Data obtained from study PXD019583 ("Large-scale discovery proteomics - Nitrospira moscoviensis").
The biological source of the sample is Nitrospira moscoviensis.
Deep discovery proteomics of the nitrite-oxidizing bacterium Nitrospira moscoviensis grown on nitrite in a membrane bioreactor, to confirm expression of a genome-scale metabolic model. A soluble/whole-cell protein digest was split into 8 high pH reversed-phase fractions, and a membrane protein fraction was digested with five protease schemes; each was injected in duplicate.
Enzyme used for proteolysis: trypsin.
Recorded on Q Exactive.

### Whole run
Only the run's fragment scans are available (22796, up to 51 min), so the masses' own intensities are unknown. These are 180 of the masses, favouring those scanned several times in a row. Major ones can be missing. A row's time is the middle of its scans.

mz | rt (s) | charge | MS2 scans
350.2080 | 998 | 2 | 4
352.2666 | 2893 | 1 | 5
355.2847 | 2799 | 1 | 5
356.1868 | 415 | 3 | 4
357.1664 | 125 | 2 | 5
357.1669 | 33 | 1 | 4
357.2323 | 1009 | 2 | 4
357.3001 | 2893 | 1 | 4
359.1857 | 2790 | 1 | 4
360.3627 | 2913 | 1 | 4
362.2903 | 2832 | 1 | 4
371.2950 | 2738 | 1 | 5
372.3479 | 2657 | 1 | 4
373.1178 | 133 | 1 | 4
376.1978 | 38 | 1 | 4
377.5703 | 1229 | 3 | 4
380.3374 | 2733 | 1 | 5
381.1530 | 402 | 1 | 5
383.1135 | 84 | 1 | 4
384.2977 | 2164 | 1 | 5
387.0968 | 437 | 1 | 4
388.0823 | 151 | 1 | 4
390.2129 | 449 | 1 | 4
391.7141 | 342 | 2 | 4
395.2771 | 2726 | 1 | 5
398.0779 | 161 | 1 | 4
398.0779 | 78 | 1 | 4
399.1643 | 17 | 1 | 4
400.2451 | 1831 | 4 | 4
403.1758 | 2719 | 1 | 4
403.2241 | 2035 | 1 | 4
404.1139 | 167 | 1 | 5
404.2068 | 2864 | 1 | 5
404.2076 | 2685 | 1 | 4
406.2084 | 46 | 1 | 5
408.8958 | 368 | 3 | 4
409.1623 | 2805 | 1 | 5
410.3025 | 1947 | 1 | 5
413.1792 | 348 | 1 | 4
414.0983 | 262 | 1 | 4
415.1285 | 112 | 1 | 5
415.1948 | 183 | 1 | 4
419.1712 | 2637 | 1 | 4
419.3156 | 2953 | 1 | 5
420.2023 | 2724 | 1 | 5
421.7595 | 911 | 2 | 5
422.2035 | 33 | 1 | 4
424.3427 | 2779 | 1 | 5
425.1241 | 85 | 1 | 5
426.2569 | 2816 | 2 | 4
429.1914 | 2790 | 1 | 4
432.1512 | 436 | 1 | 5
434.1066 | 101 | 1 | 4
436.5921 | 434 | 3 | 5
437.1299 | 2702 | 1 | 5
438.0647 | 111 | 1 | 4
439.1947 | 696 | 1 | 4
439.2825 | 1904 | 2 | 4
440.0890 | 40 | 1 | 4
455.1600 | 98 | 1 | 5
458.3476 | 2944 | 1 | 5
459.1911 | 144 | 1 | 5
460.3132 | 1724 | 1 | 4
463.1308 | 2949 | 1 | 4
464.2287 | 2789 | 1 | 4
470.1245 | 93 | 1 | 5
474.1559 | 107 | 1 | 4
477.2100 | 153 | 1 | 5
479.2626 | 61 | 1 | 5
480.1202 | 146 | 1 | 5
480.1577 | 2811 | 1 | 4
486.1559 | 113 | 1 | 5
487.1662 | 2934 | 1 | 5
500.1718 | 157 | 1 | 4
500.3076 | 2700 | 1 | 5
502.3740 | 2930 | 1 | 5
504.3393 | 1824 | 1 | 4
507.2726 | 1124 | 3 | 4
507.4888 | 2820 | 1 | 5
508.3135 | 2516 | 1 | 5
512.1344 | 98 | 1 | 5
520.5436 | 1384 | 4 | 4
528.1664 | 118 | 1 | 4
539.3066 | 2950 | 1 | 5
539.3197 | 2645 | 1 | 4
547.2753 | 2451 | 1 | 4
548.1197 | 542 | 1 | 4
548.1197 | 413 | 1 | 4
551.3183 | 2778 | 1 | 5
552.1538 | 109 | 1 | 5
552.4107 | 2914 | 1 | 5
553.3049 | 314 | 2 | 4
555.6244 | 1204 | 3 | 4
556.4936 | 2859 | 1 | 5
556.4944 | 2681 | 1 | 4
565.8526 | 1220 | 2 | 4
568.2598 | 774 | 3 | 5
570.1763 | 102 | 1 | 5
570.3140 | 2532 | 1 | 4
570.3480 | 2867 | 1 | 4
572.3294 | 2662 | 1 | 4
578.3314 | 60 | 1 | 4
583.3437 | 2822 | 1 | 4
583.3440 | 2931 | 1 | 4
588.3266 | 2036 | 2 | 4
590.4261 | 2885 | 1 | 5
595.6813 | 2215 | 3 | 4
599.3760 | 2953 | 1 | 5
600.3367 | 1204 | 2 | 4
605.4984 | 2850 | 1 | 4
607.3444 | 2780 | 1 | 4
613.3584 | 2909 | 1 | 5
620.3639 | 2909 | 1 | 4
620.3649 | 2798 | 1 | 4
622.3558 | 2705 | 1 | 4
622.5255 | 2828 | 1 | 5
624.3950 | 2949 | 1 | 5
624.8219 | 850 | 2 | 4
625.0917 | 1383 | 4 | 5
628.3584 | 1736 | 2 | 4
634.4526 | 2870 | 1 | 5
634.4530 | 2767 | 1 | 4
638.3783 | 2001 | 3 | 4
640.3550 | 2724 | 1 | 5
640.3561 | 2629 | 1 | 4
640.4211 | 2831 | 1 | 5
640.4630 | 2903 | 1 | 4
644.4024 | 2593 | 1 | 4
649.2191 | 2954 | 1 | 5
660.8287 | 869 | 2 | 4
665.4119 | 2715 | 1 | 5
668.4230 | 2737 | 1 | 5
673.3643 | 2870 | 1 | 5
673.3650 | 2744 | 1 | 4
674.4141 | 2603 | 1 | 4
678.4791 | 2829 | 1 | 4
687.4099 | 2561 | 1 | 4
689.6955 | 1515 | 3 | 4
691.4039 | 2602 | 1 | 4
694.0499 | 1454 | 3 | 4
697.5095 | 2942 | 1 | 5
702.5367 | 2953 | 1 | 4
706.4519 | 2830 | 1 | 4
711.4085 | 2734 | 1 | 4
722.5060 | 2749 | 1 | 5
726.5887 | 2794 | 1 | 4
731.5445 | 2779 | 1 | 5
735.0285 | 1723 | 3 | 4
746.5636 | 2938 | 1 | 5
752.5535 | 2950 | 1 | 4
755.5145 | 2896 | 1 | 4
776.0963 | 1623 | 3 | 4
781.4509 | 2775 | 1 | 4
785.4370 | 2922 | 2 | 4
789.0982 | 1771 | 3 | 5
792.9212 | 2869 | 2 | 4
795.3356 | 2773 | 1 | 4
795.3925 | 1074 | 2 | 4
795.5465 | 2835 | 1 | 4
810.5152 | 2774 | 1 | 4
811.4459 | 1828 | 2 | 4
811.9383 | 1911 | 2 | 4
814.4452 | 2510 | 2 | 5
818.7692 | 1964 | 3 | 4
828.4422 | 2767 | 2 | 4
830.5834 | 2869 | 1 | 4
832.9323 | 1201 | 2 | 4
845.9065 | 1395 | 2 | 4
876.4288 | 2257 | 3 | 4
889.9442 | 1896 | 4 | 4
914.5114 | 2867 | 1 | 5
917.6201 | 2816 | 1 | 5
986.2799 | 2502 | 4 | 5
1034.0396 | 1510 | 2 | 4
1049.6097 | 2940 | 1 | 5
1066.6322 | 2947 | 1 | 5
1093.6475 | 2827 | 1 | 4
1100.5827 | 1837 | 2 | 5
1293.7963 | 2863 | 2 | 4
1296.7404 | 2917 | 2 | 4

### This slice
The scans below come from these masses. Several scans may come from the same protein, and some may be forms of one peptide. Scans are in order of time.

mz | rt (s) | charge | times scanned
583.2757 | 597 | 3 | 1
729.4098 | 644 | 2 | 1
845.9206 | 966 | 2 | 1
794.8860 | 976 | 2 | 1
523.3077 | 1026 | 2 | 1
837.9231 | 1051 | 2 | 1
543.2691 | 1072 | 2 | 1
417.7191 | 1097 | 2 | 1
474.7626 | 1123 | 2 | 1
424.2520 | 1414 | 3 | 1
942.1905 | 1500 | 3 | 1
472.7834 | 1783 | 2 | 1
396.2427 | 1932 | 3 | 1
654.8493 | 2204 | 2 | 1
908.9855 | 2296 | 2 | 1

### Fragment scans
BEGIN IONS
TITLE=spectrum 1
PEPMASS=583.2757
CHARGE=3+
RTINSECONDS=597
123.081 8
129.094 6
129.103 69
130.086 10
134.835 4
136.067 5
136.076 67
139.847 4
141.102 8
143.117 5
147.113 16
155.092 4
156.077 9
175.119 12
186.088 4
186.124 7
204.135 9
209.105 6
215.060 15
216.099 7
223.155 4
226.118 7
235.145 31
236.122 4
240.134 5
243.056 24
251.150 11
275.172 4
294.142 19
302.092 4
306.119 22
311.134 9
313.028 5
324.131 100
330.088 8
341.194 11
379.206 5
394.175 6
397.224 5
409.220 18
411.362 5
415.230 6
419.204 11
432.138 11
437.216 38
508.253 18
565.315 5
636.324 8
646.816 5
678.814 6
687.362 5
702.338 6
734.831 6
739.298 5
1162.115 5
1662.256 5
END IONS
Putative peptide: no confident match

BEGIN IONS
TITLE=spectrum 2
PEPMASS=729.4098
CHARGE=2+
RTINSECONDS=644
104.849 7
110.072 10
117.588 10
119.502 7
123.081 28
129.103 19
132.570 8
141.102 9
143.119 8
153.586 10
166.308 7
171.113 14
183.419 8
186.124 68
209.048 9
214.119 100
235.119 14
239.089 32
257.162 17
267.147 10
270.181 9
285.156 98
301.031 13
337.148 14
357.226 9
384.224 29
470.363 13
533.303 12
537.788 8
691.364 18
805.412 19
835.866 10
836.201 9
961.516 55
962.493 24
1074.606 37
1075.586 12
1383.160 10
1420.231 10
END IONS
Putative peptide: NVAVIGVNSAGNSKK, 99%
Protein: Putative Thiol:disulfide interchange protein DsbE (NITMOv2_1317, A0A0K2G9X7)
Matched peaks: 129.103 y1-H2O, 143.119 internal VA-CO, 171.113 internal VA, 186.124 a2, 214.119 b2, 257.162 a3, 267.147 b3-H2O, 270.181 internal VAV, 285.156 b3, 384.224 b4, 533.303 y5, 691.364 y7, 805.412 y8, 961.516 y10, 1074.606 y11

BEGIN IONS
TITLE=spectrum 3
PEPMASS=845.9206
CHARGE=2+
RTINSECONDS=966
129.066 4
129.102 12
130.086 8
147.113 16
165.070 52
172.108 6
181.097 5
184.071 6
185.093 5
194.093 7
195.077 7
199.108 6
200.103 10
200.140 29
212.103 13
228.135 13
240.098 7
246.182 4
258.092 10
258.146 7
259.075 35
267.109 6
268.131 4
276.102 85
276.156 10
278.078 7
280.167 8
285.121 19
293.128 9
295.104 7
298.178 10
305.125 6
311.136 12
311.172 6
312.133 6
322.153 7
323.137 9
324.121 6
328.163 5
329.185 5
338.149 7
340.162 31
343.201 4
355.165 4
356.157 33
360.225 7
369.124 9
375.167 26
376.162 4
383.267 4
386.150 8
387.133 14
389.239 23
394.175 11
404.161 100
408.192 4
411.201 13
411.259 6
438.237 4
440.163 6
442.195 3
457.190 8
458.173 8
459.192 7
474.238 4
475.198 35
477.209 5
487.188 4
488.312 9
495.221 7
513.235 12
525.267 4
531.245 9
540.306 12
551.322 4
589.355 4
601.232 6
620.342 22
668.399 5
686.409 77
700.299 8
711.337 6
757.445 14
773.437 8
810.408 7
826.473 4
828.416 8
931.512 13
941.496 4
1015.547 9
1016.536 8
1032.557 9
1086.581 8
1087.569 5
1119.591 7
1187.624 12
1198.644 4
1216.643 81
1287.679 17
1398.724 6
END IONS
Putative peptide: M[+15.9949]QQAPSTSSAPTVLEK, 99%
Protein: Putative Quinol-cytochrome c reductase, cytochrome b subunit (NITMOv2_0735, A0A0K2G872)
Matched peaks: 129.102 y1-H2O, 130.086 y1-NH3, 147.113 y1, 172.108 internal QA-CO, 181.097 internal PT-H2O, 185.093 internal PS, 199.108 internal PT, 200.103 internal QA, 212.103 b2-CH4SO, 258.092 b2-H2O, 258.146 y2-H2O, 259.075 b2-NH3, 276.102 b2, 276.156 y2, 280.167 internal PTV-H2O, 298.178 internal PTV, 328.163 internal QQA, 340.162 b3-CH4SO, 376.162 a3, 386.150 b3-H2O, 387.133 b3-NH3, 389.239 y3, 404.161 b3, 411.201 b4-CH4SO, 411.259 internal PTVL, 457.190 b4-H2O, 458.173 b4-NH3, 475.198 b4, 488.312 y4, 531.245 internal PSTSSA, 540.306 internal PTVLE, 589.355 y5, 668.399 y6-H2O, 686.409 y6, 757.445 y7, 826.473 y8-H2O, 931.512 y9, 1032.557 y10, 1119.591 y11, 1198.644 y12-H2O, 1216.643 y12, 1287.679 y13, 1398.724 y14-NH3

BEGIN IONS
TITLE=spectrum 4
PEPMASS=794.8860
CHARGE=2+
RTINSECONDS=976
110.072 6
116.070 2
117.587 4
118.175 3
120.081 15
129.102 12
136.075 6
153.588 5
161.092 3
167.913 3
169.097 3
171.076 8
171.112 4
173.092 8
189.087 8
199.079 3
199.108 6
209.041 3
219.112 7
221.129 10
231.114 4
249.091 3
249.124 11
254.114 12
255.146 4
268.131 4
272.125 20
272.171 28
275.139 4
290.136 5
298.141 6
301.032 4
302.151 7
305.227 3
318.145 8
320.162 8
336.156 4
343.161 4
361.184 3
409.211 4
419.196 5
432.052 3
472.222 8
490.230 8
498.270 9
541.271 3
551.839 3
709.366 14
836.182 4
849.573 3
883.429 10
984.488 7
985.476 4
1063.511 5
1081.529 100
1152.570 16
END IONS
Putative peptide: TSTFAPTSSPNPEPR, 99%
Protein: mannose-1-phosphate guanylyltransferase (cpsB, A0A0K2GG84)
Matched peaks: 120.081 imm. F, 161.092 a2, 169.097 internal AP, 171.076 b2-H2O, 171.112 internal PT-CO, 189.087 b2, 199.108 internal PT, 219.112 internal FA, 221.129 internal TF-CO, 231.114 internal TF-H2O, 249.124 internal TF, 255.146 y2-NH3, 272.125 b3-H2O, 272.171 y2, 290.136 b3, 302.151 internal TFA-H2O, 318.145 internal STF-H2O, 320.162 internal TFA, 336.156 internal STF, 419.196 b4-H2O, 490.230 b5-H2O, 498.270 y4, 541.271 y10²⁺, 709.366 y6, 883.429 y8, 984.488 y9, 1063.511 y10-H2O, 1081.529 y10, 1152.570 y11

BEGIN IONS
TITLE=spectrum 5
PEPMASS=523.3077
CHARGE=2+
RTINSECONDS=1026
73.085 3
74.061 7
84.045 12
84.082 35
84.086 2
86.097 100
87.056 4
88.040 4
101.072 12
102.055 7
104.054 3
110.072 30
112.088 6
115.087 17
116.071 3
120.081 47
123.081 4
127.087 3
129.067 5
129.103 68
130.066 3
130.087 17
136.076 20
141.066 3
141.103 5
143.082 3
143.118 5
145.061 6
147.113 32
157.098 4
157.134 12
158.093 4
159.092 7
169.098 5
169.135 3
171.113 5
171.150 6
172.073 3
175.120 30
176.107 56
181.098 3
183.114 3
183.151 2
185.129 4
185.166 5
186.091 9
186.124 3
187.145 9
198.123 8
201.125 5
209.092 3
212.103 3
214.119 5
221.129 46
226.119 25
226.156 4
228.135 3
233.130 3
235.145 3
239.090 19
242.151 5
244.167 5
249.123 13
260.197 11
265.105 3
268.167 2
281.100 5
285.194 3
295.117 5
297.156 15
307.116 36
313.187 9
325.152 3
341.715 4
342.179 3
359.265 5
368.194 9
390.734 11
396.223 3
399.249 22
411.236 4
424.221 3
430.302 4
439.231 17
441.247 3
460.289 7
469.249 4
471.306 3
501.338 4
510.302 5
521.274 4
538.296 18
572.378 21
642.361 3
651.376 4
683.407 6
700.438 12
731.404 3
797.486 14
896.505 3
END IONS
Putative peptide: FTPQAAAVIK, 99%
Protein: protein-glutamate O-methyltransferase (NITMOv2_3903, A0A0K2GH53)
Matched peaks: 74.061 imm. T, 84.045 imm. Q-NH3, 84.082 imm. K-NH3, 86.097 imm. L/I, 101.072 imm. Q, 120.081 imm. F, 129.103 y1-H2O, 130.087 y1-NH3, 147.113 y1, 214.119 internal AAA, 221.129 a2, 242.151 internal AAV, 249.123 b2, 260.197 y2, 297.156 internal PQA, 313.187 internal AAAV, 342.179 internal QAAA, 359.265 y3, 368.194 internal PQAA, 390.734 y8-NH3²⁺, 399.249 y8²⁺, 430.302 y4, 439.231 internal PQAAA, 501.338 y5, 538.296 internal PQAAAV, 572.378 y6, 683.407 y7-NH3, 700.438 y7, 797.486 y8

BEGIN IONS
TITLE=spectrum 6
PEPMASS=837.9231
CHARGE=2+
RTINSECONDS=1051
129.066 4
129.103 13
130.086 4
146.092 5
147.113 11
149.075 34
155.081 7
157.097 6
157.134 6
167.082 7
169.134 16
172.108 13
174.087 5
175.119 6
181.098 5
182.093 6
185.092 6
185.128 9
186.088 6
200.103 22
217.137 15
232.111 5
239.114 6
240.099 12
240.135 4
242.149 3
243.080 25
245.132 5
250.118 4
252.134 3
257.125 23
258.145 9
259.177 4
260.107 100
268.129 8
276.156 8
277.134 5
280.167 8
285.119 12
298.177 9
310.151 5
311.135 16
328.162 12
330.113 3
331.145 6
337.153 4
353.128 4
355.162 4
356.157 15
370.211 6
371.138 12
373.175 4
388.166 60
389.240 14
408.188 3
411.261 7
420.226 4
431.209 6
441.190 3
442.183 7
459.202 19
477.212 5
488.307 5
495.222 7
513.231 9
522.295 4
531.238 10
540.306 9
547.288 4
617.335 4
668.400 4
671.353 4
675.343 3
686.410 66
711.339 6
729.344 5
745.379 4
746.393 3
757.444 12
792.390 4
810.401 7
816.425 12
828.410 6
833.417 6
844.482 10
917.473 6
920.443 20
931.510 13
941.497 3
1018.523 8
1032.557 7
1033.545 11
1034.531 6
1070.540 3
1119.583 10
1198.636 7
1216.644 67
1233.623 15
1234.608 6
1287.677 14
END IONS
Against scan 3, this peptide measures about 16.00 Da lighter. Recurring here: that scan's y4, y6, y7, y9, y10, y11, y12 and y13. Moved by the same mass: that scan's b2 to 260.107, b3 to 388.166, b4 to 459.202.
Putative peptide: MQQAPSTSSAPTVLEK, 99%
Protein: Putative Quinol-cytochrome c reductase, cytochrome b subunit (NITMOv2_0735, A0A0K2G872)
Matched peaks: 129.103 y1-H2O, 130.086 y1-NH3, 147.113 y1, 157.097 internal PS-CO, 167.082 internal PS-H2O, 172.108 internal QA-CO, 185.092 internal PS, 200.103 internal QA, 232.111 a2, 243.080 b2-NH3, 257.125 internal QQ, 258.145 y2-H2O, 260.107 b2, 276.156 y2, 280.167 internal PTV-H2O, 298.177 internal PTV, 328.162 internal QQA, 371.138 b3-NH3, 373.175 internal PSTS, 388.166 b3, 389.240 y3, 411.261 internal PTVL, 431.209 a4, 441.190 b4-H2O, 459.202 b4, 488.307 y4, 540.306 internal PTVLE, 668.400 y6-H2O, 686.410 y6, 757.444 y7, 844.482 y8, 931.510 y9, 1032.557 y10, 1119.583 y11, 1198.636 y12-H2O, 1216.644 y12, 1287.677 y13

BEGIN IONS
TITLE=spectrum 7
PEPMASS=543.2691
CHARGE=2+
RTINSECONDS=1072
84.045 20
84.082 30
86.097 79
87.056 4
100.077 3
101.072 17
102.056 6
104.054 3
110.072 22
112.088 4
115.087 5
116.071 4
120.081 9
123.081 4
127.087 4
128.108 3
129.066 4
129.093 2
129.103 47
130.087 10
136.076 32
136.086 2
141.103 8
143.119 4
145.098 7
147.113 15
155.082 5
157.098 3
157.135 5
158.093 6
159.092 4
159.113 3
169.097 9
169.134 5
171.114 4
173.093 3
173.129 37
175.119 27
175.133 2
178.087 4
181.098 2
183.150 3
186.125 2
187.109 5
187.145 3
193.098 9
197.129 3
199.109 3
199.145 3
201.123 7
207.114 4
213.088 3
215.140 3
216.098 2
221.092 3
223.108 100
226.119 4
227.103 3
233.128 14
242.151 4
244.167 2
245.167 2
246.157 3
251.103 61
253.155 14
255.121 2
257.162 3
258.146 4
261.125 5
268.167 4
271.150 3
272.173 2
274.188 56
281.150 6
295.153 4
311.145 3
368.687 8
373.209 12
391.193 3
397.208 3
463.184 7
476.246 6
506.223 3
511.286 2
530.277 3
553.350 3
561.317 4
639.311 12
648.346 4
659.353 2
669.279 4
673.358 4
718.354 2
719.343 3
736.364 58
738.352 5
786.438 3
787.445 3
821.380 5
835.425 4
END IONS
Putative peptide: SYVPYSDVR, 99%
Protein: Putative ABC-type transport system, ATPase and permease component (NITMOv2_4294, A0A0K2GIB1)
Matched peaks: 112.088 imm. R-NH3, 136.076 imm. Y, 158.093 y1-NH3, 175.119 y1, 223.108 a2, 251.103 b2, 257.162 y2-NH3, 274.188 y2, 368.687 y6²⁺, 463.184 internal PYSD, 476.246 y4, 639.311 y5, 718.354 y6-H2O, 719.343 y6-NH3, 736.364 y6, 835.425 y7

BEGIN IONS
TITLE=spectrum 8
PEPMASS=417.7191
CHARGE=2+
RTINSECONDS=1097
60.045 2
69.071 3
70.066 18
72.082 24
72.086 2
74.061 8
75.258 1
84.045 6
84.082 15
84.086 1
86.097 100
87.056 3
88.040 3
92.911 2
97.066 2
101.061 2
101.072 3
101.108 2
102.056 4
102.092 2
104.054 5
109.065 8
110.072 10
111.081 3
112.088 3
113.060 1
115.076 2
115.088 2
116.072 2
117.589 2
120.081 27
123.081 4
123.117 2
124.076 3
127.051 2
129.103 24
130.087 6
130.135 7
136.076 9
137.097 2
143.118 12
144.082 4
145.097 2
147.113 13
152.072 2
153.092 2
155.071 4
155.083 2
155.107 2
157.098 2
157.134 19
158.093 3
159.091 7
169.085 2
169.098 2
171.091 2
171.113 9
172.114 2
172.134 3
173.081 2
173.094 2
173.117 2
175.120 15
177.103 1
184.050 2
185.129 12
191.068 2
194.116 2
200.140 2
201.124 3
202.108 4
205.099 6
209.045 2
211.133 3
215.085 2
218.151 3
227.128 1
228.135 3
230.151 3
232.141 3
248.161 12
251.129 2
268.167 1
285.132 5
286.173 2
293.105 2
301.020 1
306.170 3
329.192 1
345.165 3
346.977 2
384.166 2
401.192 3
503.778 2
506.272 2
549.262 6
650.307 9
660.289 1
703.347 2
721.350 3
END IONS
Putative peptide: LATMWGR, 98%
Protein: Heat shock protein, Hsp20 family (NITMOv2_3932, A0A0K2GI74)
Matched peaks: 74.061 imm. T, 86.097 imm. L/I, 104.054 imm. M, 112.088 imm. R-NH3, 157.134 a2, 158.093 y1-NH3, 159.091 imm. W, 175.120 y1, 185.129 b2, 232.141 y2, 268.167 b3-H2O, 401.192 y3-NH3, 549.262 y4, 650.307 y5, 721.350 y6

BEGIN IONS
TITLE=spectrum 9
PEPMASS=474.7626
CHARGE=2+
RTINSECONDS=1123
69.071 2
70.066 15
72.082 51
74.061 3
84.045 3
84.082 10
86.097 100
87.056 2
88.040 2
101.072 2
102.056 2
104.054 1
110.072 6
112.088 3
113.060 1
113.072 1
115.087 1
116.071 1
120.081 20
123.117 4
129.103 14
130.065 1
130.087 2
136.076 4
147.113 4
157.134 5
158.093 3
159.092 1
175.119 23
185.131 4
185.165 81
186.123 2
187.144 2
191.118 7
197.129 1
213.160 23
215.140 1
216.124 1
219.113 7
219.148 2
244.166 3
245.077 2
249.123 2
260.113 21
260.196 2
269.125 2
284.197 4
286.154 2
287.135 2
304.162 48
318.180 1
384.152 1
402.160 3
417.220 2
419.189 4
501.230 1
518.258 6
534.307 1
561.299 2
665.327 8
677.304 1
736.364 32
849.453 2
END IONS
Putative peptide: VIAFVDER, 99%
Protein: Putative Quinol-cytochrome c reductase, cytochrome b subunit (NITMOv2_0735, A0A0K2G872)
Matched peaks: 72.082 imm. V, 84.045 imm. E-H2O, 86.097 imm. L/I, 88.040 imm. D, 102.056 imm. E, 112.088 imm. R-NH3, 120.081 imm. F, 157.134 internal IA-CO, 158.093 y1-NH3, 175.119 y1, 185.131 internal IA, 185.165 a2, 191.118 internal AF-CO, 213.160 b2, 219.113 internal AF, 245.077 internal DE, 284.197 b3, 286.154 y2-H2O, 287.135 y2-NH3, 304.162 y2, 318.180 internal AFV, 402.160 y3-NH3, 419.189 y3, 501.230 y4-NH3, 518.258 y4, 665.327 y5, 736.364 y6, 849.453 y7

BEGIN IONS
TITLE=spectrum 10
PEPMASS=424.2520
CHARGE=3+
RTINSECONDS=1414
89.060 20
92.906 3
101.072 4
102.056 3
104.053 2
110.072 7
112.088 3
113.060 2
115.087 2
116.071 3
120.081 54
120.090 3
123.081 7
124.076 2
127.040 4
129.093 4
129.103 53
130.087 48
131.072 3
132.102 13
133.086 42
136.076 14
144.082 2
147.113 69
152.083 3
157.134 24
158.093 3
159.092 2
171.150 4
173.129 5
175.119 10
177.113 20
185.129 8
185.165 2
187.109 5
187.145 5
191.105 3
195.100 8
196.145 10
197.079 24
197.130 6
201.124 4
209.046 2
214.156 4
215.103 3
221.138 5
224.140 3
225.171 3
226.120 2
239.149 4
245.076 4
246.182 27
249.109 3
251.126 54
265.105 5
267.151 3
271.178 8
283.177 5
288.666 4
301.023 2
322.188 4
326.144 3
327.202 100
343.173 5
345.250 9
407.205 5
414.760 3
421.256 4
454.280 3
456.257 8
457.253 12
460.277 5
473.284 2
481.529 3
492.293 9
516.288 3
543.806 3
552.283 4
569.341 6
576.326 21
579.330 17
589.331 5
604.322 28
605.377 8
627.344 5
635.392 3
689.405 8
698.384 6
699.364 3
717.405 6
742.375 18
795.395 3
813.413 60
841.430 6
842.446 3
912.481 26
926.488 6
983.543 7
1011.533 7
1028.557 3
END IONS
Putative peptide: LADRLLEDVVK, 99%
Protein: Uncharacterized protein (NITMOv2_1955, A0A0K2GCQ1)
Matched peaks: 102.056 imm. E, 112.088 imm. R-NH3, 129.103 y1-H2O, 130.087 y1-NH3, 147.113 y1, 157.134 a2, 173.129 y3²⁺, 185.129 b2, 246.182 y2, 343.173 internal ADR, 345.250 y3, 456.257 b4, 460.277 y4, 569.341 b5, 579.330 y10²⁺, 926.488 b8

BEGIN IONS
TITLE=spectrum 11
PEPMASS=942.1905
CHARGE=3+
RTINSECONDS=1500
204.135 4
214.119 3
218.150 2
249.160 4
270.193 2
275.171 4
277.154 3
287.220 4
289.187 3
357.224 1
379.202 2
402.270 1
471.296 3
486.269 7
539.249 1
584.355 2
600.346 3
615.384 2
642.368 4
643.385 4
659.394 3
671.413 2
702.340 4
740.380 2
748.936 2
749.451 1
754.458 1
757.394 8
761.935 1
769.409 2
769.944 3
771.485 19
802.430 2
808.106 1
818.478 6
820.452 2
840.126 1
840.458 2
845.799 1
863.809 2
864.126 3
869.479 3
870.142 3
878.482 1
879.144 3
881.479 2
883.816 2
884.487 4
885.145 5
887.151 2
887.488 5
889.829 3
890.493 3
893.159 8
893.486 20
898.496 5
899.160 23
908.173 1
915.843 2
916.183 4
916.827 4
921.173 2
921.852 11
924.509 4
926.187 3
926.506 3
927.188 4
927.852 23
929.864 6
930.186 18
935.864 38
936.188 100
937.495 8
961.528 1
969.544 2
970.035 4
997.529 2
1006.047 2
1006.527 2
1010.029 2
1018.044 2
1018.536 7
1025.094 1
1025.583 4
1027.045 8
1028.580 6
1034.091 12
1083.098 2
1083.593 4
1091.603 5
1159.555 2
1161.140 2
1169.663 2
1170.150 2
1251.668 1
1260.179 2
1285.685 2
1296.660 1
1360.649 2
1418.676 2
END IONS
Putative peptide: no peptide assigned

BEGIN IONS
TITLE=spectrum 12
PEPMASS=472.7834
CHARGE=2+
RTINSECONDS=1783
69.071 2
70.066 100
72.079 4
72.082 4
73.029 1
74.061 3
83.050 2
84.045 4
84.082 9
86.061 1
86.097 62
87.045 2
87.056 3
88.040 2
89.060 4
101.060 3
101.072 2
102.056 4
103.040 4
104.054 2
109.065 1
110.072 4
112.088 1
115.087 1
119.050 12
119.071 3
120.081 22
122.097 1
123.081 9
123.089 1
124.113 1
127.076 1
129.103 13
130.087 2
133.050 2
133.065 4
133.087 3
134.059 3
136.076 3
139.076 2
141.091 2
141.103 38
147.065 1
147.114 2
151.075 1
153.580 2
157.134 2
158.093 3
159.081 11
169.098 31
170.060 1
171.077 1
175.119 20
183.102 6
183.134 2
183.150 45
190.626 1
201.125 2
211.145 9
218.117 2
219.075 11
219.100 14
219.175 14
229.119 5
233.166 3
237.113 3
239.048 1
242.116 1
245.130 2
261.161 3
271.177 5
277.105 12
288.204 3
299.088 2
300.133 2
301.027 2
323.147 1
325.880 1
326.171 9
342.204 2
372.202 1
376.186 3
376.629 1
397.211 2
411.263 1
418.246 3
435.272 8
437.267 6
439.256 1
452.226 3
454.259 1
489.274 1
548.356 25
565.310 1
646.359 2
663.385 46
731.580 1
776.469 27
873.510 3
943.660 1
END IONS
Putative peptide: APIDLFLR, 99%
Protein: protein-glutamate O-methyltransferase (NITMOv2_3903, A0A0K2GH53)
Matched peaks: 70.066 imm. P, 86.097 imm. L/I, 88.040 imm. D, 112.088 imm. R-NH3, 120.081 imm. F, 141.103 a2, 158.093 y1-NH3, 169.098 b2, 175.119 y1, 183.150 internal PI-CO, 201.125 internal ID-CO, 211.145 internal PI, 229.119 internal ID, 233.166 internal LF-CO, 261.161 internal LF, 271.177 y2-NH3, 288.204 y2, 326.171 internal PID, 342.204 internal IDL, 376.186 internal DLF, 397.211 b4, 418.246 y3-NH3, 435.272 y3, 437.267 y7²⁺, 439.256 internal PIDL, 489.274 internal IDLF, 548.356 y4, 646.359 y5-NH3, 663.385 y5, 776.469 y6

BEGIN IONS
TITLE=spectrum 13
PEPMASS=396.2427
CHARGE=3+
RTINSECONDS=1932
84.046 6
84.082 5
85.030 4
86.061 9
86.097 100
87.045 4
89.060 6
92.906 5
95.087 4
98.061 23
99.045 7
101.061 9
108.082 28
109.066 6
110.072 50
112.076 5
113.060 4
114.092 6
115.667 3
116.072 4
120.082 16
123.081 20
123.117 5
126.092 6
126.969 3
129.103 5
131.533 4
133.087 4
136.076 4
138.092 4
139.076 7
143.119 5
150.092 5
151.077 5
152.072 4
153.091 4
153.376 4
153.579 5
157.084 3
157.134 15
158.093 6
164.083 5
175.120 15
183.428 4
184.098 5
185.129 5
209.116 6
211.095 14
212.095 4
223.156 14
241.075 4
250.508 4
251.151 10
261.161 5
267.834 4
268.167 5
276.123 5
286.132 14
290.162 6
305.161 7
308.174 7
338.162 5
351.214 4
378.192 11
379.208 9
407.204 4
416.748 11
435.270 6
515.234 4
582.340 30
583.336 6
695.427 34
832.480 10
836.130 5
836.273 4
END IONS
Putative peptide: LAGLHLFLFR, 99%
Protein: Putative Quinol-cytochrome c reductase, cytochrome b subunit (NITMOv2_0735, A0A0K2G872)
Matched peaks: 86.097 imm. L/I, 110.072 imm. H, 120.082 imm. F, 157.134 a2, 158.093 y1-NH3, 175.120 y1, 185.129 b2, 223.156 internal LH-CO, 251.151 internal LH, 261.161 internal LF, 305.161 y2-NH3, 308.174 internal GLH, 379.208 internal AGLH, 416.748 y6²⁺, 435.270 y3, 582.340 y4, 695.427 y5, 832.480 y6

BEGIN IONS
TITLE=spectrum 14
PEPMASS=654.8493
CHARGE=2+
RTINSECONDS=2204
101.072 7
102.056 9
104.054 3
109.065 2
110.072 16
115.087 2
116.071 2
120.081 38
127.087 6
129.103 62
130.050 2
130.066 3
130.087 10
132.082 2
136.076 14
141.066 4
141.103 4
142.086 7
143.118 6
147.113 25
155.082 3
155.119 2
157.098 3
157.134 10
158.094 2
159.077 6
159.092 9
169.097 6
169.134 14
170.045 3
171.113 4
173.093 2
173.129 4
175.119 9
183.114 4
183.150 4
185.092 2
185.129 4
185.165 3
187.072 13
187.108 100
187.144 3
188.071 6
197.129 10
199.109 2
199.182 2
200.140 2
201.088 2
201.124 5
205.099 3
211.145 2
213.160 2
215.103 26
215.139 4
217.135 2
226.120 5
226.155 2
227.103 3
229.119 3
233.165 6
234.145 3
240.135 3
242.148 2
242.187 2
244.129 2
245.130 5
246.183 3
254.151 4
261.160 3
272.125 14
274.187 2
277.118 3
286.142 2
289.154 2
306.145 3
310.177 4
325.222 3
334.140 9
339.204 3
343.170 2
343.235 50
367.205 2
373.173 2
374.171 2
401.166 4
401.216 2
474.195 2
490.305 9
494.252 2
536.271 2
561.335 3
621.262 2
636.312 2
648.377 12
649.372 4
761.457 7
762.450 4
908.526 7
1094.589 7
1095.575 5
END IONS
Putative peptide: DVGEFLSAFPVK, 99%
Protein: Putative Thiol:disulfide interchange protein DsbE (NITMOv2_1317, A0A0K2G9X7)
Matched peaks: 102.056 imm. E, 120.081 imm. F, 129.103 y1-H2O, 130.087 y1-NH3, 141.066 internal SA-H2O, 147.113 y1, 157.098 internal VG, 159.077 internal SA, 169.134 internal PV-CO, 173.129 internal LS-CO, 183.114 internal LS-H2O, 187.072 internal GE, 187.108 a2, 197.129 internal PV, 201.124 internal LS, 215.103 b2, 217.135 internal FP-CO, 233.165 internal FL-CO, 244.129 a3, 245.130 internal FP, 246.183 y2, 261.160 internal FL, 272.125 b3, 277.118 internal EF, 286.142 internal VGE, 306.145 internal SAF, 325.222 y3-H2O, 334.140 internal GEF, 343.235 y3, 373.173 a4, 401.166 b4, 490.305 y4, 561.335 y5, 648.377 y6, 761.457 y7, 908.526 y8, 1094.589 y10

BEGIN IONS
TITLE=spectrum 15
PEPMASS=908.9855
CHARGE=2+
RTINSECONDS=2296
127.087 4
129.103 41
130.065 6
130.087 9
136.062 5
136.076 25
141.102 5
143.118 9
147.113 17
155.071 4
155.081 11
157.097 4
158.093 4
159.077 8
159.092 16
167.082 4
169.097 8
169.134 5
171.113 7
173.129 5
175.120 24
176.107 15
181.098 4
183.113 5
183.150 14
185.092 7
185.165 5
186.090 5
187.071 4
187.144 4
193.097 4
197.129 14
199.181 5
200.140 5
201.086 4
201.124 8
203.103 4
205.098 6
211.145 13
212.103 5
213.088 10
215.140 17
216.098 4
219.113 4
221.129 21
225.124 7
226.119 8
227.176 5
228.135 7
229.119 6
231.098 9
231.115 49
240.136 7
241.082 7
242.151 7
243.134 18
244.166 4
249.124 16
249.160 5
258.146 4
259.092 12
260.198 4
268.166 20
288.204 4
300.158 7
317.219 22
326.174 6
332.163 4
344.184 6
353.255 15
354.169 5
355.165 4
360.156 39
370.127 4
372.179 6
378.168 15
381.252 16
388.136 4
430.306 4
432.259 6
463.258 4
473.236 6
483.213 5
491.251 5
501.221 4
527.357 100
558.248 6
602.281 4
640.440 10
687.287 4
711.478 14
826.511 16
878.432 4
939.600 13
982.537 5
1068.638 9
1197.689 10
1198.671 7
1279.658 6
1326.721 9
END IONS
Putative peptide: FTELEEEIDALPLGIK, 99%
Protein: Putative ABC-type transport system, ATPase and permease component (NITMOv2_4294, A0A0K2GIB1)
Matched peaks: 129.103 y1-H2O, 130.087 y1-NH3, 147.113 y1, 221.129 a2, 231.115 b2-H2O, 249.124 b2, 260.198 y2, 268.166 internal PLG, 300.158 internal IDA, 317.219 y3, 326.174 internal TEL-H2O, 344.184 internal TEL, 354.169 internal ELE-H2O, 360.156 b3-H2O, 370.127 internal EEE-H2O, 372.179 internal ELE, 378.168 b3, 381.252 internal LPLG, 388.136 internal EEE, 430.306 y4, 463.258 a4, 473.236 b4-H2O, 491.251 b4, 501.221 internal ELEE, 527.357 y5, 602.281 b5-H2O, 640.440 y6, 711.478 y7, 826.511 y8, 1068.638 y10, 1326.721 y12

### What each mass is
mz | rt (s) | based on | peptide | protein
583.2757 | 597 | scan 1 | unknown | -
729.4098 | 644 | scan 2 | NVAVIGVNSAGNSKK | Putative Thiol:disulfide interchange protein DsbE (A0A0K2G9X7)
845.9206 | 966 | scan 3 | M[+15.9949]QQAPSTSSAPTVLEK | Putative Quinol-cytochrome c reductase, cytochrome b subunit (A0A0K2G872)
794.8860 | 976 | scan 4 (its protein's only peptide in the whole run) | TSTFAPTSSPNPEPR | cpsB (rests on one peptide)
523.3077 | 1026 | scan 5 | FTPQAAAVIK | protein-glutamate O-methyltransferase (A0A0K2GH53)
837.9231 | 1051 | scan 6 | MQQAPSTSSAPTVLEK | Putative Quinol-cytochrome c reductase, cytochrome b subunit (A0A0K2G872)
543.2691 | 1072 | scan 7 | SYVPYSDVR | Putative ABC-type transport system, ATPase and permease component (A0A0K2GIB1)
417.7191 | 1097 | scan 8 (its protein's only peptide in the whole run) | LATMWGR | Heat shock protein, Hsp20 family (A0A0K2GI74) (rests on one peptide)
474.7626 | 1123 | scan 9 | VIAFVDER | Putative Quinol-cytochrome c reductase, cytochrome b subunit (A0A0K2G872)
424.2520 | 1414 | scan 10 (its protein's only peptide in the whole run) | LADRLLEDVVK | Uncharacterized protein (A0A0K2GCQ1) (rests on one peptide)
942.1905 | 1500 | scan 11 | unknown | -
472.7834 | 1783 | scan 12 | APIDLFLR | protein-glutamate O-methyltransferase (A0A0K2GH53)
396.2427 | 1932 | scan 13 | LAGLHLFLFR | Putative Quinol-cytochrome c reductase, cytochrome b subunit (A0A0K2G872)
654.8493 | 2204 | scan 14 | DVGEFLSAFPVK | Putative Thiol:disulfide interchange protein DsbE (A0A0K2G9X7)
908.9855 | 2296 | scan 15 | FTELEEEIDALPLGIK | Putative ABC-type transport system, ATPase and permease component (A0A0K2GIB1)

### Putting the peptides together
- Scans 2 and 14: 2 peptides of Putative Thiol:disulfide interchange protein DsbE (NITMOv2_1317, A0A0K2G9X7). These scans cover residues 85-111 of its 177 residues.
- Scans 3, 6, 9 and 13: 3 peptides of Putative Quinol-cytochrome c reductase, cytochrome b subunit (NITMOv2_0735, A0A0K2G872). These scans cover residues 4-27 and 214-223 of its 373 residues.
- Scans 5 and 12: 2 peptides of protein-glutamate O-methyltransferase (NITMOv2_3903, A0A0K2GH53). These scans cover residues 138-145 and 783-792 of its 1116 residues.
- Scans 7 and 15: 2 peptides of Putative ABC-type transport system, ATPase and permease component (NITMOv2_4294, A0A0K2GIB1). These scans cover residues 445-453 and 458-473 of its 554 residues.